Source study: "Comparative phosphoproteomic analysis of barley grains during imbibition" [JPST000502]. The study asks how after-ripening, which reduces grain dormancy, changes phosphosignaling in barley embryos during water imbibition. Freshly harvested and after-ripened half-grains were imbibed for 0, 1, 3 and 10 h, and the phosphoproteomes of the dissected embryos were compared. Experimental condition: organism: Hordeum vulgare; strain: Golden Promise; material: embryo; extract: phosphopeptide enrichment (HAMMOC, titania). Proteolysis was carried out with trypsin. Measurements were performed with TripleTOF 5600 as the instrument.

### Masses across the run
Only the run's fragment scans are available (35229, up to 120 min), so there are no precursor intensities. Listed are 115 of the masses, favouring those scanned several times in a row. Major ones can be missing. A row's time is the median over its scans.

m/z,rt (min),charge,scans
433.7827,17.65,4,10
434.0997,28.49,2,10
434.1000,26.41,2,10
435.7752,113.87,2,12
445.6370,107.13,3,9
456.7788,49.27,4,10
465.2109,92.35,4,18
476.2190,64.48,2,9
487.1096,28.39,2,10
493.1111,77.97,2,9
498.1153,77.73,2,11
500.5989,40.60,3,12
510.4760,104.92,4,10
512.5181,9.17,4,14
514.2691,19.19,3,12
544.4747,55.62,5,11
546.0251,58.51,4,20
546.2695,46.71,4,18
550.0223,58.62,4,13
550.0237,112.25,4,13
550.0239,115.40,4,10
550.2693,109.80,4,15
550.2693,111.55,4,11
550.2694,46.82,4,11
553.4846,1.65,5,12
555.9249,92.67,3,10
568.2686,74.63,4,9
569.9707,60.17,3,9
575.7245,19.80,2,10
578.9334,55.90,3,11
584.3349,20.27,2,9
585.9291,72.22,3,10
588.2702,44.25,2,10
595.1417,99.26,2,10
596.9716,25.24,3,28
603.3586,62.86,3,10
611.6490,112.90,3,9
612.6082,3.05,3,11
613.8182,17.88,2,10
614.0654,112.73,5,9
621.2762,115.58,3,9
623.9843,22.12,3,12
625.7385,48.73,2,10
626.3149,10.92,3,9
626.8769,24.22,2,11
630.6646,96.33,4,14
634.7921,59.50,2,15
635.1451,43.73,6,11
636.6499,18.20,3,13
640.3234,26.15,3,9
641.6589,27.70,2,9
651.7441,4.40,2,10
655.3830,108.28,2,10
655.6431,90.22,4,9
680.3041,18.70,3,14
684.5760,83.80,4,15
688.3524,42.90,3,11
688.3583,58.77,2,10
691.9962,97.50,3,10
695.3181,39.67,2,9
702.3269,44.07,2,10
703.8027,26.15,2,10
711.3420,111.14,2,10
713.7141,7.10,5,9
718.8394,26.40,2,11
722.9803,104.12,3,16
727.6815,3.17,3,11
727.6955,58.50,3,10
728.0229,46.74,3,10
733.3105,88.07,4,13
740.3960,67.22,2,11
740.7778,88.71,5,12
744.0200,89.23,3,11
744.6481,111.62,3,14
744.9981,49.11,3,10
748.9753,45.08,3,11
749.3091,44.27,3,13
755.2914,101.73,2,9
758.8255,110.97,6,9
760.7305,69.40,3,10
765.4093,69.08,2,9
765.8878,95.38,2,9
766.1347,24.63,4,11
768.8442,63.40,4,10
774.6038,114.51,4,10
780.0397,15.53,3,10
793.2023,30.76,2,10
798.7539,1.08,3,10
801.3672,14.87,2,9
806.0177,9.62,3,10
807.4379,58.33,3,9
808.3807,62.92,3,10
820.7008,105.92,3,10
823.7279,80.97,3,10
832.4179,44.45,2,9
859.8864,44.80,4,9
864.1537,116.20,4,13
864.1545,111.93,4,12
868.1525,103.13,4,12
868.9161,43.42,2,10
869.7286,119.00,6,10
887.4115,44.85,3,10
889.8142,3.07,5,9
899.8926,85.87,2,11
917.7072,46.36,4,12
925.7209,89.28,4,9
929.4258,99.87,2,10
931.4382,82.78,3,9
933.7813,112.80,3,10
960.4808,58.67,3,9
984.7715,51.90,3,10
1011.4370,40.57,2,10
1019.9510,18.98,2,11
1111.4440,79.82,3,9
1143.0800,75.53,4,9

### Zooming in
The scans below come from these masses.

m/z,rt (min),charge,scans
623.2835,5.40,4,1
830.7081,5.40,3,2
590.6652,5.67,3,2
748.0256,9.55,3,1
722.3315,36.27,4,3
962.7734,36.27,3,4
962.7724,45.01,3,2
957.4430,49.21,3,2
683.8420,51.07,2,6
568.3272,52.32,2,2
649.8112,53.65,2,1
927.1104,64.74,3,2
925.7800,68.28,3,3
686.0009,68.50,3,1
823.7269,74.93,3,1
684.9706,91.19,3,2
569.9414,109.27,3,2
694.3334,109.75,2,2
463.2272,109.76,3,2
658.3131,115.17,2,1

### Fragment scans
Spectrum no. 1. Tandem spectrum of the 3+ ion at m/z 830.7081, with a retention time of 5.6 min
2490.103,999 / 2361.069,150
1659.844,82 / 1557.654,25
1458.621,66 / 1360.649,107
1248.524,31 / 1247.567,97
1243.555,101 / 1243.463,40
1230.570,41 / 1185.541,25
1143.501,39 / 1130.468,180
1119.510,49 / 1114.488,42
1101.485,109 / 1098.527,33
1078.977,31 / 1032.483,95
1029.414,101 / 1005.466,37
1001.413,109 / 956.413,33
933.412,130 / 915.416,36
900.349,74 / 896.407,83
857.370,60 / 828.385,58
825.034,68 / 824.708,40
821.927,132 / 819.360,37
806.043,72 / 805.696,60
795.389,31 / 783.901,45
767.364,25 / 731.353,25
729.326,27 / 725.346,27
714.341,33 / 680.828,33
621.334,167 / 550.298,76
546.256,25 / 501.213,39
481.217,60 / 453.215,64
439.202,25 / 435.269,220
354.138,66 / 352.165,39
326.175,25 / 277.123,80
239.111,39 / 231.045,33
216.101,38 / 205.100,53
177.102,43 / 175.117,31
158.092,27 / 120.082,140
Peak identities: y1 +R at 175.117, y3 +FL at 435.269, y4 +D at 550.298, y5 +A at 621.334, y6 +C[Glutathione] at 1029.414, y7 +T at 1130.468, y8 +L at 1243.555, y10 +SQ at 1458.621, y15++ at 1005.466, y17++ +FE at 1143.501, b2 +GF at 205.100, b3 +F at 352.165, b4 +E at 481.217, b8 at 933.412, b9 +V at 1032.483, b10 +S at 1119.510, b11 +Q at 1247.567, b12 +L at 1360.649, b12++ at 680.828, b13++ +T at 731.353, y1-NH3 at 158.092, y13-H2O++ at 896.407, b8-H2O at 915.416, b10-H2O at 1101.485, a2 at 177.102, a4 at 453.215, prec-H2O+++ at 824.708, prec-NH3+++ at 825.034, prec at 2490.103, internal-THD at 354.138, imm(F) at 120.082
Match: GFFEVTHDVSQLTC[Glutathione]ADFLR [fairly high]

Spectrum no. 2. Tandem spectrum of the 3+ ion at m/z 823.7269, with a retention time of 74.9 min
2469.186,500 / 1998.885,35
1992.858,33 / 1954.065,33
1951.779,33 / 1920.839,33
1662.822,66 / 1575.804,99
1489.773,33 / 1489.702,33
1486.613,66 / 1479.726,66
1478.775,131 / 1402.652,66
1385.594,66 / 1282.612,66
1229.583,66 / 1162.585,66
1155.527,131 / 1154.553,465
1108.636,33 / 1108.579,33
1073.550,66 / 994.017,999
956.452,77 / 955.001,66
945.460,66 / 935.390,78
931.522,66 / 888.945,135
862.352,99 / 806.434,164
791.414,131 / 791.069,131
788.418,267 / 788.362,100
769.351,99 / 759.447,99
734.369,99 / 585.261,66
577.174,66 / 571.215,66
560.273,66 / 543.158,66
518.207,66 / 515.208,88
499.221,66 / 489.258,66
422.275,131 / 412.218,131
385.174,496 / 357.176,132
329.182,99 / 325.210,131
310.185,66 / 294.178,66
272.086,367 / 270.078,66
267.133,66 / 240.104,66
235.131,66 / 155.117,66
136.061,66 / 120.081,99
Peak identities: y7 at 956.452, y9 +PT at 1154.553, y12 +PVK at 1478.775, y13 +P at 1575.804, y13++ at 788.418, y14 +S at 1662.822, y15++ +N at 888.945, y17++ +PL at 994.017, b3-H3PO4 at 272.086, b4-H3PO4 at 385.174, prec-H3PO4+++ at 791.069, prec at 2469.186, internal-PLNS at 412.218, internal-PPVK at 422.275, imm(F) at 120.081
Match: S[Phospho]DSIPLNSPPVKPTEQEFFTR [medium] or SDS[Phospho]IPLNSPPVKPTEQEFFTR [very low]
The peaks do not settle the modification site.

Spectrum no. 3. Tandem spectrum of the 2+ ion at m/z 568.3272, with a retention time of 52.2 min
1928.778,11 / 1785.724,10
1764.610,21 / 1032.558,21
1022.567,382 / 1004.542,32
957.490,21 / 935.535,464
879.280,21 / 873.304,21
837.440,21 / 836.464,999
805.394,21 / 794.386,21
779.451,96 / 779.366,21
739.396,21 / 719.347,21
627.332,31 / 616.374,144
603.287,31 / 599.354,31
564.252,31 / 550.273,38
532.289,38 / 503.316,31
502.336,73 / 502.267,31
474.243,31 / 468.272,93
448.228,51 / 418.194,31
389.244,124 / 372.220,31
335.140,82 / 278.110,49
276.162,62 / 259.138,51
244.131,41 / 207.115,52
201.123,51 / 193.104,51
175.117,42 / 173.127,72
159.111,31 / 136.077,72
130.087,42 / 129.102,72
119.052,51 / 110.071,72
Peak identities: y1 +R at 175.117, y2 +T at 276.162, y3 +L at 389.244, y4 +I at 502.336, y5 +N at 616.374, y6 +Y at 779.451, y7 +G at 836.464, y8 +V at 935.535, y8++ at 468.272, y9 +S at 1022.567, b2 +LS at 201.123, y2-NH3 at 259.138, y3-NH3 at 372.220, y5-NH3 at 599.354, y9-H2O at 1004.542, b5-H2O at 502.267, a2 at 173.127, internal-SVG at 244.131, imm(Y) at 136.077
Match: LSVGYNILTR [high]

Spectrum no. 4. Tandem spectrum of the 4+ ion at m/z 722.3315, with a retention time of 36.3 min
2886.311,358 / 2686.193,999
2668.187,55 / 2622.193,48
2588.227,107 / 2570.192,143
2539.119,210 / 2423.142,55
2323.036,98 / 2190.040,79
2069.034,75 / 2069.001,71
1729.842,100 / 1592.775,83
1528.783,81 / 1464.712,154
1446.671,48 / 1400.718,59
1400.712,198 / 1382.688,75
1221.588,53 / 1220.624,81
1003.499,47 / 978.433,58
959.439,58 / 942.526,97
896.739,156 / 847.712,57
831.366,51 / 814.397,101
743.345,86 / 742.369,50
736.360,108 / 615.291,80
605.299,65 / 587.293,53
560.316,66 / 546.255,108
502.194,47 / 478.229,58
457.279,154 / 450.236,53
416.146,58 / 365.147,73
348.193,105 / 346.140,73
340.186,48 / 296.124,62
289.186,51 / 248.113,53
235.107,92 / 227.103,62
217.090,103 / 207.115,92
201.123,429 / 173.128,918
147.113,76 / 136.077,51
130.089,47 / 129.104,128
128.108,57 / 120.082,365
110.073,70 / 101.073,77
Peak identities: y1 +K at 147.113, y3 +AA at 289.186, y5 +PA at 457.279, y9 at 942.526, y11 +YD at 1220.624, y13 +PM[Oxidation] at 1464.712, y15 +GA at 1592.775, y16 +H at 1729.842, y19 +PEL at 2069.001, y21 +SS[Phospho] at 2323.036, y23 +SE at 2539.119, y24 +F at 2686.193, b2 +TV at 201.123, b3 +F at 348.193, y1-H2O at 129.104, y13-CH4SO at 1400.718, y15-CH4SO at 1528.783, y24-H3PO4 at 2588.227, y24-CH4SO at 2622.193, y24-H2O at 2668.187, b5-H2O at 546.255, a2 at 173.128, prec at 2886.311, internal-FS-CO at 207.115, internal-PE at 227.103, internal-FS at 235.107, internal-PEL at 340.186, imm(H) at 110.073, imm(F) at 120.082, imm(Y) at 136.077
Match: TVFSESS[Phospho]PELHGAPM[Oxidation]YDSERIPAAAK [low] or TVFS[Phospho]ESSPELHGAPM[Oxidation]YDSERIPAAAK [very low] or TVFSES[Phospho]SPELHGAPM[Oxidation]YDSERIPAAAK [very low]
The peaks do not settle the modification site.

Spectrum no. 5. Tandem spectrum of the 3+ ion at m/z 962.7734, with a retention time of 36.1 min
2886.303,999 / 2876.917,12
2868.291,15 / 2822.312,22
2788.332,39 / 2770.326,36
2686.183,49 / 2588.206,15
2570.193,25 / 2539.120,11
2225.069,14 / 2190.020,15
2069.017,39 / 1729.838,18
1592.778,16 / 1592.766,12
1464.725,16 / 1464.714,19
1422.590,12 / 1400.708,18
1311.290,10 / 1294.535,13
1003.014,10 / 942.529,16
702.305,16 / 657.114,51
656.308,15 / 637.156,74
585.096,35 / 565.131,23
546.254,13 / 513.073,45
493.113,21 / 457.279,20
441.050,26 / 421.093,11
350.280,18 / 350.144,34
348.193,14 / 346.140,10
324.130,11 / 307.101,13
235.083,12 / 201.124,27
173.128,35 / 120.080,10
Peak identities: y5 at 457.279, y9 at 942.529, y13 at 1464.714, y15 +GA at 1592.778, y16 +H at 1729.838, y19 +PEL at 2069.017, y23 at 2539.120, y24 +F at 2686.183, b2 +TV at 201.124, b3 +F at 348.193, b11 at 1294.535, b13 +GA at 1422.590, y21-H3PO4 at 2225.069, y24-H3PO4 at 2588.206, b5-H2O at 546.254, a2 at 173.128, prec at 2886.303, imm(F) at 120.080
Match: TVFSESS[Phospho]PELHGAPM[Oxidation]YDSERIPAAAK [low] or TVFS[Phospho]ESSPELHGAPM[Oxidation]YDSERIPAAAK [very low] or TVFSES[Phospho]SPELHGAPM[Oxidation]YDSERIPAAAK [very low]
The peaks do not settle the modification site.

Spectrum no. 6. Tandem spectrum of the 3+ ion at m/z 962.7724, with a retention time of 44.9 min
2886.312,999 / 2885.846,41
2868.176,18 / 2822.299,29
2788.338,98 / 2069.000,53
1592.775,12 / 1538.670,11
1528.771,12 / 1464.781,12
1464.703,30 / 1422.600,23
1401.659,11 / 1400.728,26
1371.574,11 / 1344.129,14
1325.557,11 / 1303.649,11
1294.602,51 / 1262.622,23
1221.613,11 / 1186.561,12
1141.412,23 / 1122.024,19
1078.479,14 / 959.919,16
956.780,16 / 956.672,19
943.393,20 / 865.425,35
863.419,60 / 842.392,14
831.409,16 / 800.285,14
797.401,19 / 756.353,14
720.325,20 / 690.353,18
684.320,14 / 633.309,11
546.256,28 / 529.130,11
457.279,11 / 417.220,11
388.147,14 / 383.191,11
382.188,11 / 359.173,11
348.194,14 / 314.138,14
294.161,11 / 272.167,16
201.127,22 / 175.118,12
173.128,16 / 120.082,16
Peak identities: y5 at 457.279, y13 at 1464.703, y15 +GA at 1592.775, y16++ +H at 865.425, y19 +PEL at 2069.000, y21++ +SS at 1122.024, y22++ +E at 1186.561, b2 +TV at 201.127, b3 +F at 348.194, b13 at 1422.600, y13-CH4SO at 1400.728, y15-CH4SO at 1528.771, y24-H3PO4++ at 1294.602, y25-H3PO4++ at 1344.129, b4-H3PO4 at 417.220, b5-H3PO4 at 546.256, b7-H3PO4 at 720.325, b7-H2O at 800.285, a2 at 173.128, prec-H2O+++ at 956.780, prec at 2886.312, imm(F) at 120.082
Match: TVFS[Phospho]ESSPELHGAPM[Oxidation]YDSERIPAAAK [medium] or TVFSESS[Phospho]PELHGAPM[Oxidation]YDSERIPAAAK [very low]
The peaks do not settle the modification site.

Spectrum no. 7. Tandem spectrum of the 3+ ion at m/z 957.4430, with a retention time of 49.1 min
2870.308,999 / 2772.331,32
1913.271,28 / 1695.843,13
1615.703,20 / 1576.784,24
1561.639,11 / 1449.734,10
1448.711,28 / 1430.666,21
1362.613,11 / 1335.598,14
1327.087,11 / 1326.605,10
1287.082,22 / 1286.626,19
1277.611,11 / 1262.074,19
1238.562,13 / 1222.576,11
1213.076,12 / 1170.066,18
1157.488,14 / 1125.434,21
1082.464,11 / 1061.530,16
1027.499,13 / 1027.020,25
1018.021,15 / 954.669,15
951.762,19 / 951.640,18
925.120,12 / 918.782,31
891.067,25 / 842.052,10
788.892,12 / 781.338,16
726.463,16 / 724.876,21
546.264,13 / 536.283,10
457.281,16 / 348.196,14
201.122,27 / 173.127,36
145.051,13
Peak identities: y5 at 457.281, y7 +RI at 726.463, y13 at 1448.711, y13++ at 724.876, y15 +GA at 1576.784, y15++ at 788.892, y19++ at 1027.020, y23++ at 1262.074, y24++ +F at 1335.598, b2 +TV at 201.122, b3 +F at 348.196, b10 at 1157.488, b24++ at 1327.087, b25++ +A at 1362.613, y16-H2O at 1695.843, y19-H2O++ at 1018.021, y20-H3PO4++ at 1061.530, y23-H3PO4++ at 1213.076, y24-H3PO4++ at 1286.626, y24-H2O++ at 1326.605, b5-H2O at 546.264, a2 at 173.127, prec-NH3+++ at 951.762, prec at 2870.308
Match: TVFSESS[Phospho]PELHGAPMYDSERIPAAAK [fairly high]

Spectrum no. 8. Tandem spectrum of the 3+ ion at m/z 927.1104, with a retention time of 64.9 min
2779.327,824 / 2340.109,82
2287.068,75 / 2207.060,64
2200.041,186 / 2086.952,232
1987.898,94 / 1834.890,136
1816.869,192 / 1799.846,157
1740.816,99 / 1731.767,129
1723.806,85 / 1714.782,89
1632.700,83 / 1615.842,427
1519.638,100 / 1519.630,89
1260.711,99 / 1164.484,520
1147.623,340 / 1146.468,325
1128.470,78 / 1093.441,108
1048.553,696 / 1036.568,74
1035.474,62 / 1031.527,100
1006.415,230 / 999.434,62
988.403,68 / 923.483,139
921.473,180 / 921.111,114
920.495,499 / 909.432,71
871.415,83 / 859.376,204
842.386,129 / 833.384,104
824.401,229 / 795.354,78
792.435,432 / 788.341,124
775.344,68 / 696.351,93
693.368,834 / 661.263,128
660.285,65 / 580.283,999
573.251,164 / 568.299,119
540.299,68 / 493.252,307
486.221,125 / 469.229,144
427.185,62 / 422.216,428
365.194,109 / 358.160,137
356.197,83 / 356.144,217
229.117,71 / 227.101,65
Peak identities: y2 +W[Trp->Kynurenin]R at 365.194, y3 +G at 422.216, y4 +A at 493.252, y5 +S at 580.283, y6 +L at 693.368, y7 +V at 792.435, y8 +Q at 920.495, y9 +Q at 1048.553, y10 +V at 1147.623, y11 +L at 1260.711, y14 +PEE at 1615.842, y20 at 2207.060, b2 +DL at 229.117, b3 +E at 358.160, b4 +Q at 486.221, b5 +S at 573.251, b6 +S at 660.285, b7 +Q at 788.341, b8 +A at 859.376, b9 +M[Oxidation] at 1006.415, b10 +S at 1093.441, b11 +A at 1164.484, b14 +PEE at 1519.630, b15 +L at 1632.700, b16 +V at 1731.767, b18 +QQ at 1987.898, b19 +V at 2086.952, b20 +L at 2200.041, b21 +S at 2287.068, y9-NH3 at 1031.527, b9-H2O at 988.403, b11-H2O at 1146.468, b22-H2O at 2340.109, prec-H2O+++ at 921.111, prec at 2779.327, internal-PE at 227.101, internal-PEE at 356.144, internal-APEE at 427.185, internal-PEEL at 469.229, internal-PEELV at 568.299, internal-PEELVQ at 696.351
Match: DLEQSSQAM[Oxidation]SAPEELVQQVLSAGW[Trp->Kynurenin]R [fairly high]

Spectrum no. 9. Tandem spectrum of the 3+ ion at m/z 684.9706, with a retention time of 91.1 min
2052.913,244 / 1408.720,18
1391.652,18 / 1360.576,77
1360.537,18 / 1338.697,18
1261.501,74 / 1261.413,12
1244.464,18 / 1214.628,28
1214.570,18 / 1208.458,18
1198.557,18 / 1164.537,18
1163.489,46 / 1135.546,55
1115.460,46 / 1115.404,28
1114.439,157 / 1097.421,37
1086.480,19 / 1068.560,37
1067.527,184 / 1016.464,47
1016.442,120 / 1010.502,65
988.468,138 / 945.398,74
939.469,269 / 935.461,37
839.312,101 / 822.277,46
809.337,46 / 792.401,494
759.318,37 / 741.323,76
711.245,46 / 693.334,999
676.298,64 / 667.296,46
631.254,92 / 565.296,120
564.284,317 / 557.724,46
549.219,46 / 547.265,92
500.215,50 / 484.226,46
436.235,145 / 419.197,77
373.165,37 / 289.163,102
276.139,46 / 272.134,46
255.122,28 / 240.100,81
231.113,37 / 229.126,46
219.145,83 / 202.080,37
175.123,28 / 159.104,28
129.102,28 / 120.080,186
Peak identities: y2 +NR at 289.163, y3 +F at 436.235, y4 +Q at 564.284, y5 +E at 693.334, y6 +V at 792.401, y7 +F at 939.469, y8 +A at 1010.502, y9 +G at 1067.527, b2 +SN at 202.080, b6 at 711.245, b7 +Q at 839.312, b10 +FGA at 1114.439, b10++ at 557.724, b11 +F at 1261.501, b11++ at 631.254, b12 +V at 1360.576, b14++ +EQ at 809.337, y2-NH3 at 272.134, y3-NH3 at 419.197, y4-NH3 at 547.265, y5-NH3 at 676.298, b5-H3PO4 at 484.226, b7-H3PO4 at 741.323, b7-NH3 at 822.277, b10-H3PO4 at 1016.464, b10-NH3 at 1097.421, b11-NH3 at 1244.464, b13-H3PO4 at 1391.652, imm(F) at 120.080
Match: SNS[Phospho]GREQFGAFVEQFNR [medium] or S[Phospho]NSGREQFGAFVEQFNR [very low]
The peaks do not settle the modification site.

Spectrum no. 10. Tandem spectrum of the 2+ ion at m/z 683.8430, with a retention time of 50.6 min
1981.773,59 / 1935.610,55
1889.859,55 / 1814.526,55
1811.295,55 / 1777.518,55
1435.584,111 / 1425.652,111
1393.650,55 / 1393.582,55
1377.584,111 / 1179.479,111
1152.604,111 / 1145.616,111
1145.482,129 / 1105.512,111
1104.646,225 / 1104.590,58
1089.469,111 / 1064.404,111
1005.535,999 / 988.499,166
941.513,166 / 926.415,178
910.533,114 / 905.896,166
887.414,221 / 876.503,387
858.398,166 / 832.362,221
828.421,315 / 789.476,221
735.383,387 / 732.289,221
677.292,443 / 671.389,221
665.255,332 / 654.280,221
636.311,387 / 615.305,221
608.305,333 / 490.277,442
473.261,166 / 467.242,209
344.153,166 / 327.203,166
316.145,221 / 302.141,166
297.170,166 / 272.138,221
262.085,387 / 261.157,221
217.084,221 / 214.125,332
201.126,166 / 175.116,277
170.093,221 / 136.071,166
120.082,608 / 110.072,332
Peak identities: y1 +R at 175.116, y4 +PAF at 490.277, y7 +LSV at 789.476, y8 +S at 876.503, y9 +E at 1005.535, y10 +V at 1104.590, b2 +NM[Oxidation] at 262.085, y9-NH3 at 988.499, b8-H2O at 858.398, imm(F) at 120.082
Match: NM[Oxidation]VESLSVPAFR via the M+1 peak [fairly high]

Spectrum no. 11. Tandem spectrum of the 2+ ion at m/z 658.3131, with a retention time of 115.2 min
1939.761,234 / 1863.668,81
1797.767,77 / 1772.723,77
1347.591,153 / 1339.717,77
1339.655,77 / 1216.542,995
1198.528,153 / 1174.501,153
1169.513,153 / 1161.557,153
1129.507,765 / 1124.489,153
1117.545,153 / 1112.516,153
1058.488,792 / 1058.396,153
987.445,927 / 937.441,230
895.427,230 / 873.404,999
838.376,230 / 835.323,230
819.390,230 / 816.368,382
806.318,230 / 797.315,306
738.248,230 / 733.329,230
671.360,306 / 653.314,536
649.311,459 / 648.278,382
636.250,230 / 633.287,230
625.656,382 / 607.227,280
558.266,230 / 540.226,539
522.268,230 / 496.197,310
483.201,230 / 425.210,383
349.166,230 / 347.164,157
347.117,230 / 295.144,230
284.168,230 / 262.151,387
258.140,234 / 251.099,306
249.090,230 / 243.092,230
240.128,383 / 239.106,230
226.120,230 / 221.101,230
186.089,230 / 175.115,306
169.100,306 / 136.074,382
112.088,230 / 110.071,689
Peak identities: y3 +YDK at 425.210, y4 +D at 540.226, y5 +I at 653.314, y6 +Y at 816.368, y7 +G at 873.404, y8 +N at 987.445, y9 +A at 1058.488, y10 +A at 1129.507, y11 +S at 1216.542, b3 +VSA at 258.140, b11 at 1169.513, y11-H2O at 1198.528, b2-H2O at 169.100, prec-H2O++ at 649.311, internal-AN at 186.089, imm(Y) at 136.074
Match: VSAANGYIDYDK [high]

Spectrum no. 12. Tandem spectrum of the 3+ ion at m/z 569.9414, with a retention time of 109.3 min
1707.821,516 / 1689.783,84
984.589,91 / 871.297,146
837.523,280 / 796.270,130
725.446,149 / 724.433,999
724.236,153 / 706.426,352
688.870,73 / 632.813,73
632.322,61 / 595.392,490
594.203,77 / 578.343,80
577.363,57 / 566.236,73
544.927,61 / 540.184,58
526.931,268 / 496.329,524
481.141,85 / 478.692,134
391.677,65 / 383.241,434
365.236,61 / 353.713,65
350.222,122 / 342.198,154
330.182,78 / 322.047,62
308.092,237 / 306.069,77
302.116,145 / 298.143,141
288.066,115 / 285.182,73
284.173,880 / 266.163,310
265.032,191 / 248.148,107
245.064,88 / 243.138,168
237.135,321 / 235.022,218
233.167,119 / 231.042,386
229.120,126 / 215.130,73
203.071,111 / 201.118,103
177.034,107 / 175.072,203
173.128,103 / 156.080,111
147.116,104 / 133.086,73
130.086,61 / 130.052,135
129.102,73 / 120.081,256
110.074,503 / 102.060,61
Peak identities: y1 +K at 147.116, y2 +H at 284.173, y3 +V at 383.241, y4 +I at 496.329, y5 +V at 595.392, y6 +E at 724.433, y7 +I at 837.523, y8 +F at 984.589, b4 at 724.236, b5 +F at 871.297, y1-H2O at 129.102, y1-NH3 at 130.086, y2-H2O at 266.163, y6-H2O at 706.426, y6-H2O++ at 353.713, b3-H2O at 298.143, a2 at 175.072, prec at 1707.821, internal-EV at 229.120, internal-VH at 237.135, internal-IVH at 350.222, imm(H) at 110.074, imm(F) at 120.081
Match: DSLC[Glutathione]FIEVIVHK [fairly high]

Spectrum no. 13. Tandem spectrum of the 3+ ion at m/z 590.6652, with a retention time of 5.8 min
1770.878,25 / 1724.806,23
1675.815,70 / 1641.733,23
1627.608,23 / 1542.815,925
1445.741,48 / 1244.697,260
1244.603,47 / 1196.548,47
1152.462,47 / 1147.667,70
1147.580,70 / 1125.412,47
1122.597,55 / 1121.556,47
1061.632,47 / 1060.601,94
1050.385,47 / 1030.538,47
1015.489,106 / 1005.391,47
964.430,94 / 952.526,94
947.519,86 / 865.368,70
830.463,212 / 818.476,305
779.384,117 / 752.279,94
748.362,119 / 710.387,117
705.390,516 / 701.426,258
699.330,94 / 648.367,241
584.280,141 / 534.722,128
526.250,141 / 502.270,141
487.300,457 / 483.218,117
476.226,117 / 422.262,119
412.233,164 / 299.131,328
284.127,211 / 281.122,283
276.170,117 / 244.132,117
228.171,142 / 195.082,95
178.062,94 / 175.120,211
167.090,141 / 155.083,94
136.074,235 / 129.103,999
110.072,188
Peak identities: y5 at 648.367, y6 +G at 705.390, y7 +L at 818.476, y8 +E at 947.519, y9 +I at 1060.601, y11 +PS at 1244.697, y13 +SN at 1445.741, y14 +P at 1542.815, b2 +VK at 228.171, b7 at 710.387, b8++ +I at 412.233, b9 +E at 952.526, b11 +LG at 1122.597, y1-H2O at 129.103, internal-PSNPS at 483.218
Match: VKPSNPSIELGPEFKK [high]

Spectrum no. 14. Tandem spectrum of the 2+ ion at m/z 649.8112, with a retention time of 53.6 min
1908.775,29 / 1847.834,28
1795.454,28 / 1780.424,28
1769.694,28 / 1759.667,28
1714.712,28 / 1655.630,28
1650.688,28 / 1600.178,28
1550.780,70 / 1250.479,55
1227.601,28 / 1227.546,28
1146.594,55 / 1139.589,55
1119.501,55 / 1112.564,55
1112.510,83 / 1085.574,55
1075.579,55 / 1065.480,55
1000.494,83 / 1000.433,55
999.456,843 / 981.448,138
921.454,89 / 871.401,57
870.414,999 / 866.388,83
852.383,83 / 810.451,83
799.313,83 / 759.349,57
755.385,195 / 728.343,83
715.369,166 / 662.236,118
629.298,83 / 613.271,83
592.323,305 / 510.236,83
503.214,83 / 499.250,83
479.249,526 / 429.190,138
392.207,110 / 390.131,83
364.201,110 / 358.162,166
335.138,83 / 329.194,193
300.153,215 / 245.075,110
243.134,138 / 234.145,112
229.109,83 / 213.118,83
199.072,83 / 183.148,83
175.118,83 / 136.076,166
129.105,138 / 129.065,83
Peak identities: y2 +SK at 234.145, y4 +SA at 392.207, y5 +S at 479.249, y6 +L at 592.323, y7 +Y at 755.385, y8 +D at 870.414, y9 +E at 999.456, y10 +I at 1112.564, y11 +D at 1227.546, b3 +ADI at 300.153, b4 +E at 429.190, b10 at 1065.480, y9-H2O at 981.448, internal-IE at 243.134, internal-ED at 245.075, imm(Y) at 136.076
Match: ADIEDYLSSASK [high]

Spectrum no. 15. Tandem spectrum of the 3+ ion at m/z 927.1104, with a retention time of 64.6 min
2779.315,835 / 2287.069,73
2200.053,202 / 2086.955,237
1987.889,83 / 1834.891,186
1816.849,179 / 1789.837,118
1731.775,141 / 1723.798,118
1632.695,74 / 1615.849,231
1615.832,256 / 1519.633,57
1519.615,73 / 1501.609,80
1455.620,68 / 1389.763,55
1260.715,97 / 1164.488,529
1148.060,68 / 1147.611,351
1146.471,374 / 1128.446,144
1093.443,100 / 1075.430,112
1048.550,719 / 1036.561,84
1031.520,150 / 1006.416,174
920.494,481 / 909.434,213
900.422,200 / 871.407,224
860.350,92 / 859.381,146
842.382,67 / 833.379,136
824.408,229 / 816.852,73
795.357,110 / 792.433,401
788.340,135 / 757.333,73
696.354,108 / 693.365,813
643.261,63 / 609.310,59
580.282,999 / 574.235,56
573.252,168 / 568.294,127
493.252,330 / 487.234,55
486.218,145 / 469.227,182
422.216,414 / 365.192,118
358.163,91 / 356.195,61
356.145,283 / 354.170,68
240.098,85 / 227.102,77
The same precursor as scan 8 and at about the same time. Shared peaks include scan 8's y5, y6, y7, y8, y9, y10, y11 and y14.
Peak identities: y2 +W[Trp->Kynurenin]R at 365.192, y3 +G at 422.216, y4 +A at 493.252, y5 +S at 580.282, y6 +L at 693.365, y7 +V at 792.433, y8 +Q at 920.494, y9 +Q at 1048.550, y10 +V at 1147.611, y11 +L at 1260.715, y12 +E at 1389.763, y14 +PE at 1615.849, b3 +DLE at 358.163, b4 +Q at 486.218, b5 +S at 573.252, b7 +SQ at 788.340, b8 +A at 859.381, b9 +M[Oxidation] at 1006.416, b10 +S at 1093.443, b11 +A at 1164.488, b14 +PEE at 1519.615, b15 +L at 1632.695, b16 +V at 1731.775, b18 +QQ at 1987.889, b19 +V at 2086.955, b20 +L at 2200.053, b21 +S at 2287.069, y9-NH3 at 1031.520, b6-NH3 at 643.261, b10-H2O at 1075.430, b11-H2O at 1146.471, b14-CH4SO at 1455.620, b14-H2O at 1501.609, prec at 2779.315, internal-PE at 227.102, internal-PEE at 356.145, internal-VQQ at 356.195, internal-PEEL at 469.227, internal-PEELV at 568.294, internal-PEELVQ at 696.354
Match: DLEQSSQAM[Oxidation]SAPEELVQQVLSAGW[Trp->Kynurenin]R [fairly high]

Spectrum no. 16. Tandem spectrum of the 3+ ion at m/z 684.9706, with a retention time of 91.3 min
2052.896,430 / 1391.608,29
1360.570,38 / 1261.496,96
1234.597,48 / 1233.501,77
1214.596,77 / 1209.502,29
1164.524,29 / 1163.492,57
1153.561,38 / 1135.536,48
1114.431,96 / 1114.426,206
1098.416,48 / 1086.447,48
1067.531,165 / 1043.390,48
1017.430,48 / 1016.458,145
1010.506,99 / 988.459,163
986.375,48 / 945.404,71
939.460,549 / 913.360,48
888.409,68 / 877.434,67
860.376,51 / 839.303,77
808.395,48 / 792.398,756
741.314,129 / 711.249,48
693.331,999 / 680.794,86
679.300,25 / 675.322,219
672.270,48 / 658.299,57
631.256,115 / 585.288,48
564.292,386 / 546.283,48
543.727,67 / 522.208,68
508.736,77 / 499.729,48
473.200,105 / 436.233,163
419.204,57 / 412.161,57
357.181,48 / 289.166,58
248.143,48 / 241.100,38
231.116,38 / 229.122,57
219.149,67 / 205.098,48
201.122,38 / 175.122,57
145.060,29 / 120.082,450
Peak identities: y1 +R at 175.122, y2 +N at 289.166, y3 +F at 436.233, y4 +Q at 564.292, y5 +E at 693.331, y6 +V at 792.398, y7 +F at 939.460, y8 +A at 1010.506, y9 +G at 1067.531, y10 +F at 1214.596, b6 at 711.249, b7 +Q at 839.303, b8 +F at 986.375, b9 +G at 1043.390, b9++ at 522.208, b10 +A at 1114.431, b11 +F at 1261.496, b11++ at 631.256, b12 +V at 1360.570, b12++ at 680.794, y3-NH3 at 419.204, y4-H2O at 546.283, y5-H2O at 675.322, y15-H3PO4++ at 877.434, b7-H3PO4 at 741.314, b8-H3PO4 at 888.409, b9-H3PO4 at 945.404, b10-H3PO4 at 1016.458, b10-H3PO4++ at 508.736, b12-NH3++ at 672.270, b13-H3PO4 at 1391.608, a11 at 1233.501, prec-NH3+++ at 679.300, prec at 2052.896, internal-FG at 205.098, imm(F) at 120.082
Match: SNS[Phospho]GREQFGAFVEQFNR [low] or S[Phospho]NSGREQFGAFVEQFNR [low]
The peaks do not settle the modification site.

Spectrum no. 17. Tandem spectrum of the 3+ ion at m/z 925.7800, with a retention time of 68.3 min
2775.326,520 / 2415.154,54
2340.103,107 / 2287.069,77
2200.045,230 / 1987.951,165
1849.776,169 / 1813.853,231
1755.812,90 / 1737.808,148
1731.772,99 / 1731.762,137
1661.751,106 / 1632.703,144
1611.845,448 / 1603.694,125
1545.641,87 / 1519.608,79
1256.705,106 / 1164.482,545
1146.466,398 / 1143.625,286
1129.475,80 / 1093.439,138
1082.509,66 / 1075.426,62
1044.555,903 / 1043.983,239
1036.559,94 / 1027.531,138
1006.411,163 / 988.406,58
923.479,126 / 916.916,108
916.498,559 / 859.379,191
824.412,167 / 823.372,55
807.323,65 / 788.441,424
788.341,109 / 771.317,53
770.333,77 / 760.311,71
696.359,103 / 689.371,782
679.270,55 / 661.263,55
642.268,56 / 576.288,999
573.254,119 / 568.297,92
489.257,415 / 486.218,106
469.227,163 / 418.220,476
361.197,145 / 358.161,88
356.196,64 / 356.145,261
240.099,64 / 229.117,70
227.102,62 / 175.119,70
Relative to scan 8, the neutral mass is about 3.99 Da lighter. Shared peaks include that scan's b9, b10, b11, b14, b15, b16, b20 and b21. Moved by the same mass: scan 8's y2 to 361.197, y3 to 418.220, y4 to 489.257, y5 to 576.288, y6 to 689.371.
Peak identities: y1 +R at 175.119, y2 +W at 361.197, y3 +G at 418.220, y4 +A at 489.257, y5 +S at 576.288, y6 +L at 689.371, y7 +V at 788.441, y8 +Q at 916.498, y9 +Q at 1044.555, y10 +V at 1143.625, y11 +L at 1256.705, y14 +PEE at 1611.845, b2 +DL at 229.117, b3 +E at 358.161, b4 +Q at 486.218, b5 +S at 573.254, b7 +SQ at 788.341, b8 +A at 859.379, b9 +M[Oxidation] at 1006.411, b10 +S at 1093.439, b11 +A at 1164.482, b14 +PEE at 1519.608, b15 +L at 1632.703, b16 +V at 1731.772, b20 at 2200.045, b21 +S at 2287.069, y9-NH3 at 1027.531, b6-H2O at 642.268, b7-H2O at 770.333, b7-NH3 at 771.317, b9-H2O at 988.406, b10-H2O at 1075.426, b11-H2O at 1146.466, b22-H2O at 2340.103, prec at 2775.326, internal-PE at 227.102, internal-PEE at 356.145, internal-PEEL at 469.227, internal-PEELV at 568.297, internal-PEELVQ at 696.359
Match: DLEQSSQAM[Oxidation]SAPEELVQQVLSAGWR [high]

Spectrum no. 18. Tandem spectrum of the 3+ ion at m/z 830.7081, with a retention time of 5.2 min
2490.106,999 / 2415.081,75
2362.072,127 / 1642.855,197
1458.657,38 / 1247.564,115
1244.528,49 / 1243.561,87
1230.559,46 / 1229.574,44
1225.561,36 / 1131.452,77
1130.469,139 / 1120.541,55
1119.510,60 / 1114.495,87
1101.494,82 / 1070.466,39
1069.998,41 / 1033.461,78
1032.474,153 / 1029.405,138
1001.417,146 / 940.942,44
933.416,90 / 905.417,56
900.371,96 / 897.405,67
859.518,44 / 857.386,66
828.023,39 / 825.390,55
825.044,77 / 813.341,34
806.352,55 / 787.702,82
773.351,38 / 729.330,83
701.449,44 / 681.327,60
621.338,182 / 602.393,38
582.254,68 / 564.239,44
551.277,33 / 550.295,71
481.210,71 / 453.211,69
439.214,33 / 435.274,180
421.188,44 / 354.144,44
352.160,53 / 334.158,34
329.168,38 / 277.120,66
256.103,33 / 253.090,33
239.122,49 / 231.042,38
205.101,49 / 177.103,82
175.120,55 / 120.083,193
The same precursor as scan 1 and at about the same time. The peaks in common include scan 1's b11, y1, y3, y4, y5, y6, y7 and y8.
Peak identities: y1 +R at 175.120, y3 +FL at 435.274, y4 +D at 550.295, y5 +A at 621.338, y6 +C[Glutathione] at 1029.405, y7 +T at 1130.469, y8 +L at 1243.561, y10 +SQ at 1458.657, y16++ at 1069.998, b2 +GF at 205.101, b3 +F at 352.160, b4 +E at 481.210, b6 +VT at 681.327, b8 +HD at 933.416, b9 +V at 1032.474, b10 +S at 1119.510, b11 +Q at 1247.564, y18-H2O at 2415.081, b3-H2O at 334.158, b10-H2O at 1101.494, b11-H2O at 1229.574, b11-NH3 at 1230.559, a2 at 177.103, a8 at 905.417, prec-NH3+++ at 825.044, prec at 2490.106, internal-FE at 277.120, internal-THD at 354.144, internal-VTHD at 453.211, imm(F) at 120.083
Match: GFFEVTHDVSQLTC[Glutathione]ADFLR [fairly high]

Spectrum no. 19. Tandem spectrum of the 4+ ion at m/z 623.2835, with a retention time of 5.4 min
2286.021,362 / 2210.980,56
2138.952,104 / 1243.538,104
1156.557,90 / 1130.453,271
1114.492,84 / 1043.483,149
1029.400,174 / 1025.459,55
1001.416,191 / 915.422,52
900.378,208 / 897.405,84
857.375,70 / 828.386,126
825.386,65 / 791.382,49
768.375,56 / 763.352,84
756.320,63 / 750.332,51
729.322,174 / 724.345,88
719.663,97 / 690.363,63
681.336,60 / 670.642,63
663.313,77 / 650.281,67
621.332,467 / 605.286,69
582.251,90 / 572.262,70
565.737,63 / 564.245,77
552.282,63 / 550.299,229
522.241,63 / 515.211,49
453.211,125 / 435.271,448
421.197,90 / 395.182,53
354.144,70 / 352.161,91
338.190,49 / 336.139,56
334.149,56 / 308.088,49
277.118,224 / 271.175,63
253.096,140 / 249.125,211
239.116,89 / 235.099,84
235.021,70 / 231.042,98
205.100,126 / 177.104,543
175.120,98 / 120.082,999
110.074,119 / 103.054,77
Same neutral mass as scan 1, at another charge and at about the same time. Shared peaks include scan 1's b3, y1, y3, y4, y5, y6, y7 and y8.
Peak identities: y1 +R at 175.120, y3 +FL at 435.271, y4 +D at 550.299, y5 +A at 621.332, y6 +C[Glutathione] at 1029.400, y6++ at 515.211, y7 +T at 1130.453, y7++ at 565.737, y8 +L at 1243.538, y15+++ at 670.642, y16 +E at 2138.952, y17 +F at 2286.021, y17++++ at 572.262, b2 +GF at 205.100, b3 +F at 352.161, b6 +EVT at 681.336, y2-NH3 at 271.175, b3-H2O at 334.149, b6-H2O at 663.313, a2 at 177.104, internal-TH at 239.116, internal-FE-CO at 249.125, internal-HD at 253.096, internal-FE at 277.118, internal-THD at 354.144, internal-VTHD at 453.211, imm(H) at 110.074, imm(F) at 120.082
Match: GFFEVTHDVSQLTC[Glutathione]ADFLR [fairly high]

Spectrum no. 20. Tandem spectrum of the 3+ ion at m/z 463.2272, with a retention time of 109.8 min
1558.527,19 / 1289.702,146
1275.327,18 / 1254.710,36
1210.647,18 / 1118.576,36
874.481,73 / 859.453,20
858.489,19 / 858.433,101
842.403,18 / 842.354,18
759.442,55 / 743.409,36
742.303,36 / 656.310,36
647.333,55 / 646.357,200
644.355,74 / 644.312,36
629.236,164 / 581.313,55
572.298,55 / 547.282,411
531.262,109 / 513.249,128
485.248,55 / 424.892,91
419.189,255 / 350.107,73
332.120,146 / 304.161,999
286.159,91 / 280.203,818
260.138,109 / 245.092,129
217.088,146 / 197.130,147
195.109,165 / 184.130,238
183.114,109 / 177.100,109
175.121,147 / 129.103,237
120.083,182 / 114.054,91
Peak identities: y1 +R at 175.121, y2 +E at 304.161, y3 +D at 419.189, y4 +K at 547.282, y5 +V at 646.357, y6 +L at 759.442, b5 at 629.236, b6 +L at 742.303, b8++ +VK at 485.248, b2-NH3 at 183.114, b3-NH3 at 350.107, b5-H3PO4 at 531.262, b7-H3PO4 at 743.409, imm(F) at 120.083
Match: KAS[Phospho]FDLVKDER [high]

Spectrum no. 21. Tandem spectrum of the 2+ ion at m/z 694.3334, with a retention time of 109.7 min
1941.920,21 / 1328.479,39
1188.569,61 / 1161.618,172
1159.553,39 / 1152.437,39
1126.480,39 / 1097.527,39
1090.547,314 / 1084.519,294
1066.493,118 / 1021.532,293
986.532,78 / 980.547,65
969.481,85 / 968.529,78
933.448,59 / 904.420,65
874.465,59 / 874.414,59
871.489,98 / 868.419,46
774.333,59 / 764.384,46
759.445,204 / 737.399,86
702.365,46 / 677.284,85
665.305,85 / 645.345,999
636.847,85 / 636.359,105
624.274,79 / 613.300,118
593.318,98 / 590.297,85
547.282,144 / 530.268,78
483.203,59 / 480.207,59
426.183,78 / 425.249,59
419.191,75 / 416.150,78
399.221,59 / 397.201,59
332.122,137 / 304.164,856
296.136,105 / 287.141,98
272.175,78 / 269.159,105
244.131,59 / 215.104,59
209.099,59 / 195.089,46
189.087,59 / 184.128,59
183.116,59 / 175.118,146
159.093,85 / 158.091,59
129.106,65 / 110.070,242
Same neutral mass as scan 20, in a different charge state and at about the same time. Recurring here: scan 20's y1, y2, y3, y4 and y6.
Peak identities: y1 +R at 175.118, y2 +E at 304.164, y3 +D at 419.191, y4 +K at 547.282, y6 +LV at 759.445, y7 +D at 874.465, y8 +F at 1021.532, b8 at 969.481, b9 +D at 1084.519, y1-NH3 at 158.091, y9-H3PO4 at 1090.547, b2-NH3 at 183.116, b3-H3PO4 at 269.159, b8-H3PO4 at 871.489, b9-H3PO4 at 986.532, b9-H2O at 1066.493, prec-H3PO4++ at 645.345, internal-KD at 244.131
Match: KAS[Phospho]FDLVKDER [high]

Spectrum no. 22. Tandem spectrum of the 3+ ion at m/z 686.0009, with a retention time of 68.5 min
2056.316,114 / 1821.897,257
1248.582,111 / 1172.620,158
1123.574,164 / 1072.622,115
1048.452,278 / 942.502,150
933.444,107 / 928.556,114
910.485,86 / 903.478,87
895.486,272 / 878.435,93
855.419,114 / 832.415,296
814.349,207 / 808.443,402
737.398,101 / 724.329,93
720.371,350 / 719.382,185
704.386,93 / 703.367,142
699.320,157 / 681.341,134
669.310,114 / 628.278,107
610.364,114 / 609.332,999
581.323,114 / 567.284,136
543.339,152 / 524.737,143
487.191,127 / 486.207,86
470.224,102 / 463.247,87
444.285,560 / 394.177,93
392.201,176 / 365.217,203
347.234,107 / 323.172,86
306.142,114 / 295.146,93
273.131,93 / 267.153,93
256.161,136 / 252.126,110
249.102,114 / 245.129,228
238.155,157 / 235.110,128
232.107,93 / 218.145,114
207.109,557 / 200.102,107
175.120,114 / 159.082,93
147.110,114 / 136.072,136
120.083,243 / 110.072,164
Peak identities: y1 +K at 147.110, y3 +FA at 365.217, y5 +PF at 609.332, y6 +Q at 737.398, y7 +A at 808.443, y10 +DLS at 1123.574, y16 at 1821.897, b2 +SF at 235.110, b3 +A at 306.142, b6 +QQH at 699.320, b9 +YAD at 1048.452, b9++ at 524.737, b11 +LS at 1248.582, b13++ +AQ at 724.329, y6-NH3 at 720.371, y8-NH3 at 878.435, a2 at 207.109, internal-AQ at 200.102, internal-PF at 245.129, internal-FF at 295.146, internal-HYAD at 487.191, imm(H) at 110.072, imm(F) at 120.083
Match: SFAQQHYADLSAQPFFAK [high]

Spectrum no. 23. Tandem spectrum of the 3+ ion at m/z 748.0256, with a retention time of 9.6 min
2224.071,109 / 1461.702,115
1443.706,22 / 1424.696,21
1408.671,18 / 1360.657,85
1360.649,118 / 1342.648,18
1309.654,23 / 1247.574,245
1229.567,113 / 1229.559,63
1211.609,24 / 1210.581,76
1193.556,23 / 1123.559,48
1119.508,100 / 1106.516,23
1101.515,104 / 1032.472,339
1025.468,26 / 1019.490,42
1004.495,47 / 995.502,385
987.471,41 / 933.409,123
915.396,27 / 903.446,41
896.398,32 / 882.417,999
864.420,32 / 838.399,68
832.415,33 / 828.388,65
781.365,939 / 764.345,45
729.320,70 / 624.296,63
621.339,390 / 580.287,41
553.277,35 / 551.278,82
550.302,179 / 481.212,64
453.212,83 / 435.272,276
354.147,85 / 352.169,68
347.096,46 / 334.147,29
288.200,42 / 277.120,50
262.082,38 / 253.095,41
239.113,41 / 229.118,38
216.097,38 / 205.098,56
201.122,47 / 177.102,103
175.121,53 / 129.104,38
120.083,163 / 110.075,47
Relative to scan 1, the neutral mass is about 248.05 Da lighter. Recurring here: that scan's b9, b10, b11, b12, y1, y3, y4 and y5. Shifted by that mass, divided by the ion's charge: that scan's y6 to 781.365, y7 to 882.417, y8 to 995.502, y10 to 1210.581, y17++ to 1019.490.
Peak identities: y1 +R at 175.121, y2 +L at 288.200, y3 +F at 435.272, y4 +D at 550.302, y5 +A at 621.339, y6 +C[Carbamidomethyl] at 781.365, y7 +T at 882.417, y8 +L at 995.502, y9 +Q at 1123.559, y10 +S at 1210.581, y11 +V at 1309.654, y12 +D at 1424.696, y17++ at 1019.490, b2 +GF at 205.098, b3 +F at 352.169, b4 +E at 481.212, b5 +V at 580.287, b8 +THD at 933.409, b9 +V at 1032.472, b10 +S at 1119.508, b11 +Q at 1247.574, b11++ at 624.296, b12 +L at 1360.649, b13 +T at 1461.702, y6-NH3 at 764.345, y7-H2O at 864.420, y9-NH3 at 1106.516, y9-H2O++ at 553.277, y10-NH3 at 1193.556, b8-H2O at 915.396, b10-H2O at 1101.515, b11-H2O at 1229.559, b12-H2O at 1342.648, b13-H2O at 1443.706, b18-H2O++ at 1025.468, a2 at 177.102, a4 at 453.212, internal-VT at 201.122, internal-SQ at 216.097, internal-EV at 229.118, internal-TH at 239.113, internal-HD at 253.095, internal-FE at 277.120, imm(F) at 120.083
Match: GFFEVTHDVSQLTC[Carbamidomethyl]ADFLR [high]

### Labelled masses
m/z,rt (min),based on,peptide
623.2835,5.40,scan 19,GFFEVTHDVSQLTC[Glutathione]ADFLR
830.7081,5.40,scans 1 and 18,GFFEVTHDVSQLTC[Glutathione]ADFLR
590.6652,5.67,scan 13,VKPSNPSIELGPEFKK
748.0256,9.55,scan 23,GFFEVTHDVSQLTC[Carbamidomethyl]ADFLR
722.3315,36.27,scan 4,TVFSESS[Phospho]PELHGAPM[Oxidation]YDSERIPAAAK (site uncertain)
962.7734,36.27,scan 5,TVFSESS[Phospho]PELHGAPM[Oxidation]YDSERIPAAAK (site uncertain)
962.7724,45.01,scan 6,TVFS[Phospho]ESSPELHGAPM[Oxidation]YDSERIPAAAK (site uncertain)
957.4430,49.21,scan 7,TVFSESS[Phospho]PELHGAPMYDSERIPAAAK
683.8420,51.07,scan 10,NM[Oxidation]VESLSVPAFR via the M+1 peak
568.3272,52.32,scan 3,LSVGYNILTR
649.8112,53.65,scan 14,ADIEDYLSSASK
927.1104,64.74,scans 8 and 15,DLEQSSQAM[Oxidation]SAPEELVQQVLSAGW[Trp->Kynurenin]R
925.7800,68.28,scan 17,DLEQSSQAM[Oxidation]SAPEELVQQVLSAGWR
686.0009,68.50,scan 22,SFAQQHYADLSAQPFFAK
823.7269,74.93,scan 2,S[Phospho]DSIPLNSPPVKPTEQEFFTR (site uncertain)
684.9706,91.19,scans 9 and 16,SNS[Phospho]GREQFGAFVEQFNR (site uncertain)
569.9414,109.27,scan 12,DSLC[Glutathione]FIEVIVHK
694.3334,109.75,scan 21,KAS[Phospho]FDLVKDER
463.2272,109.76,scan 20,KAS[Phospho]FDLVKDER
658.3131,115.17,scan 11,VSAANGYIDYDK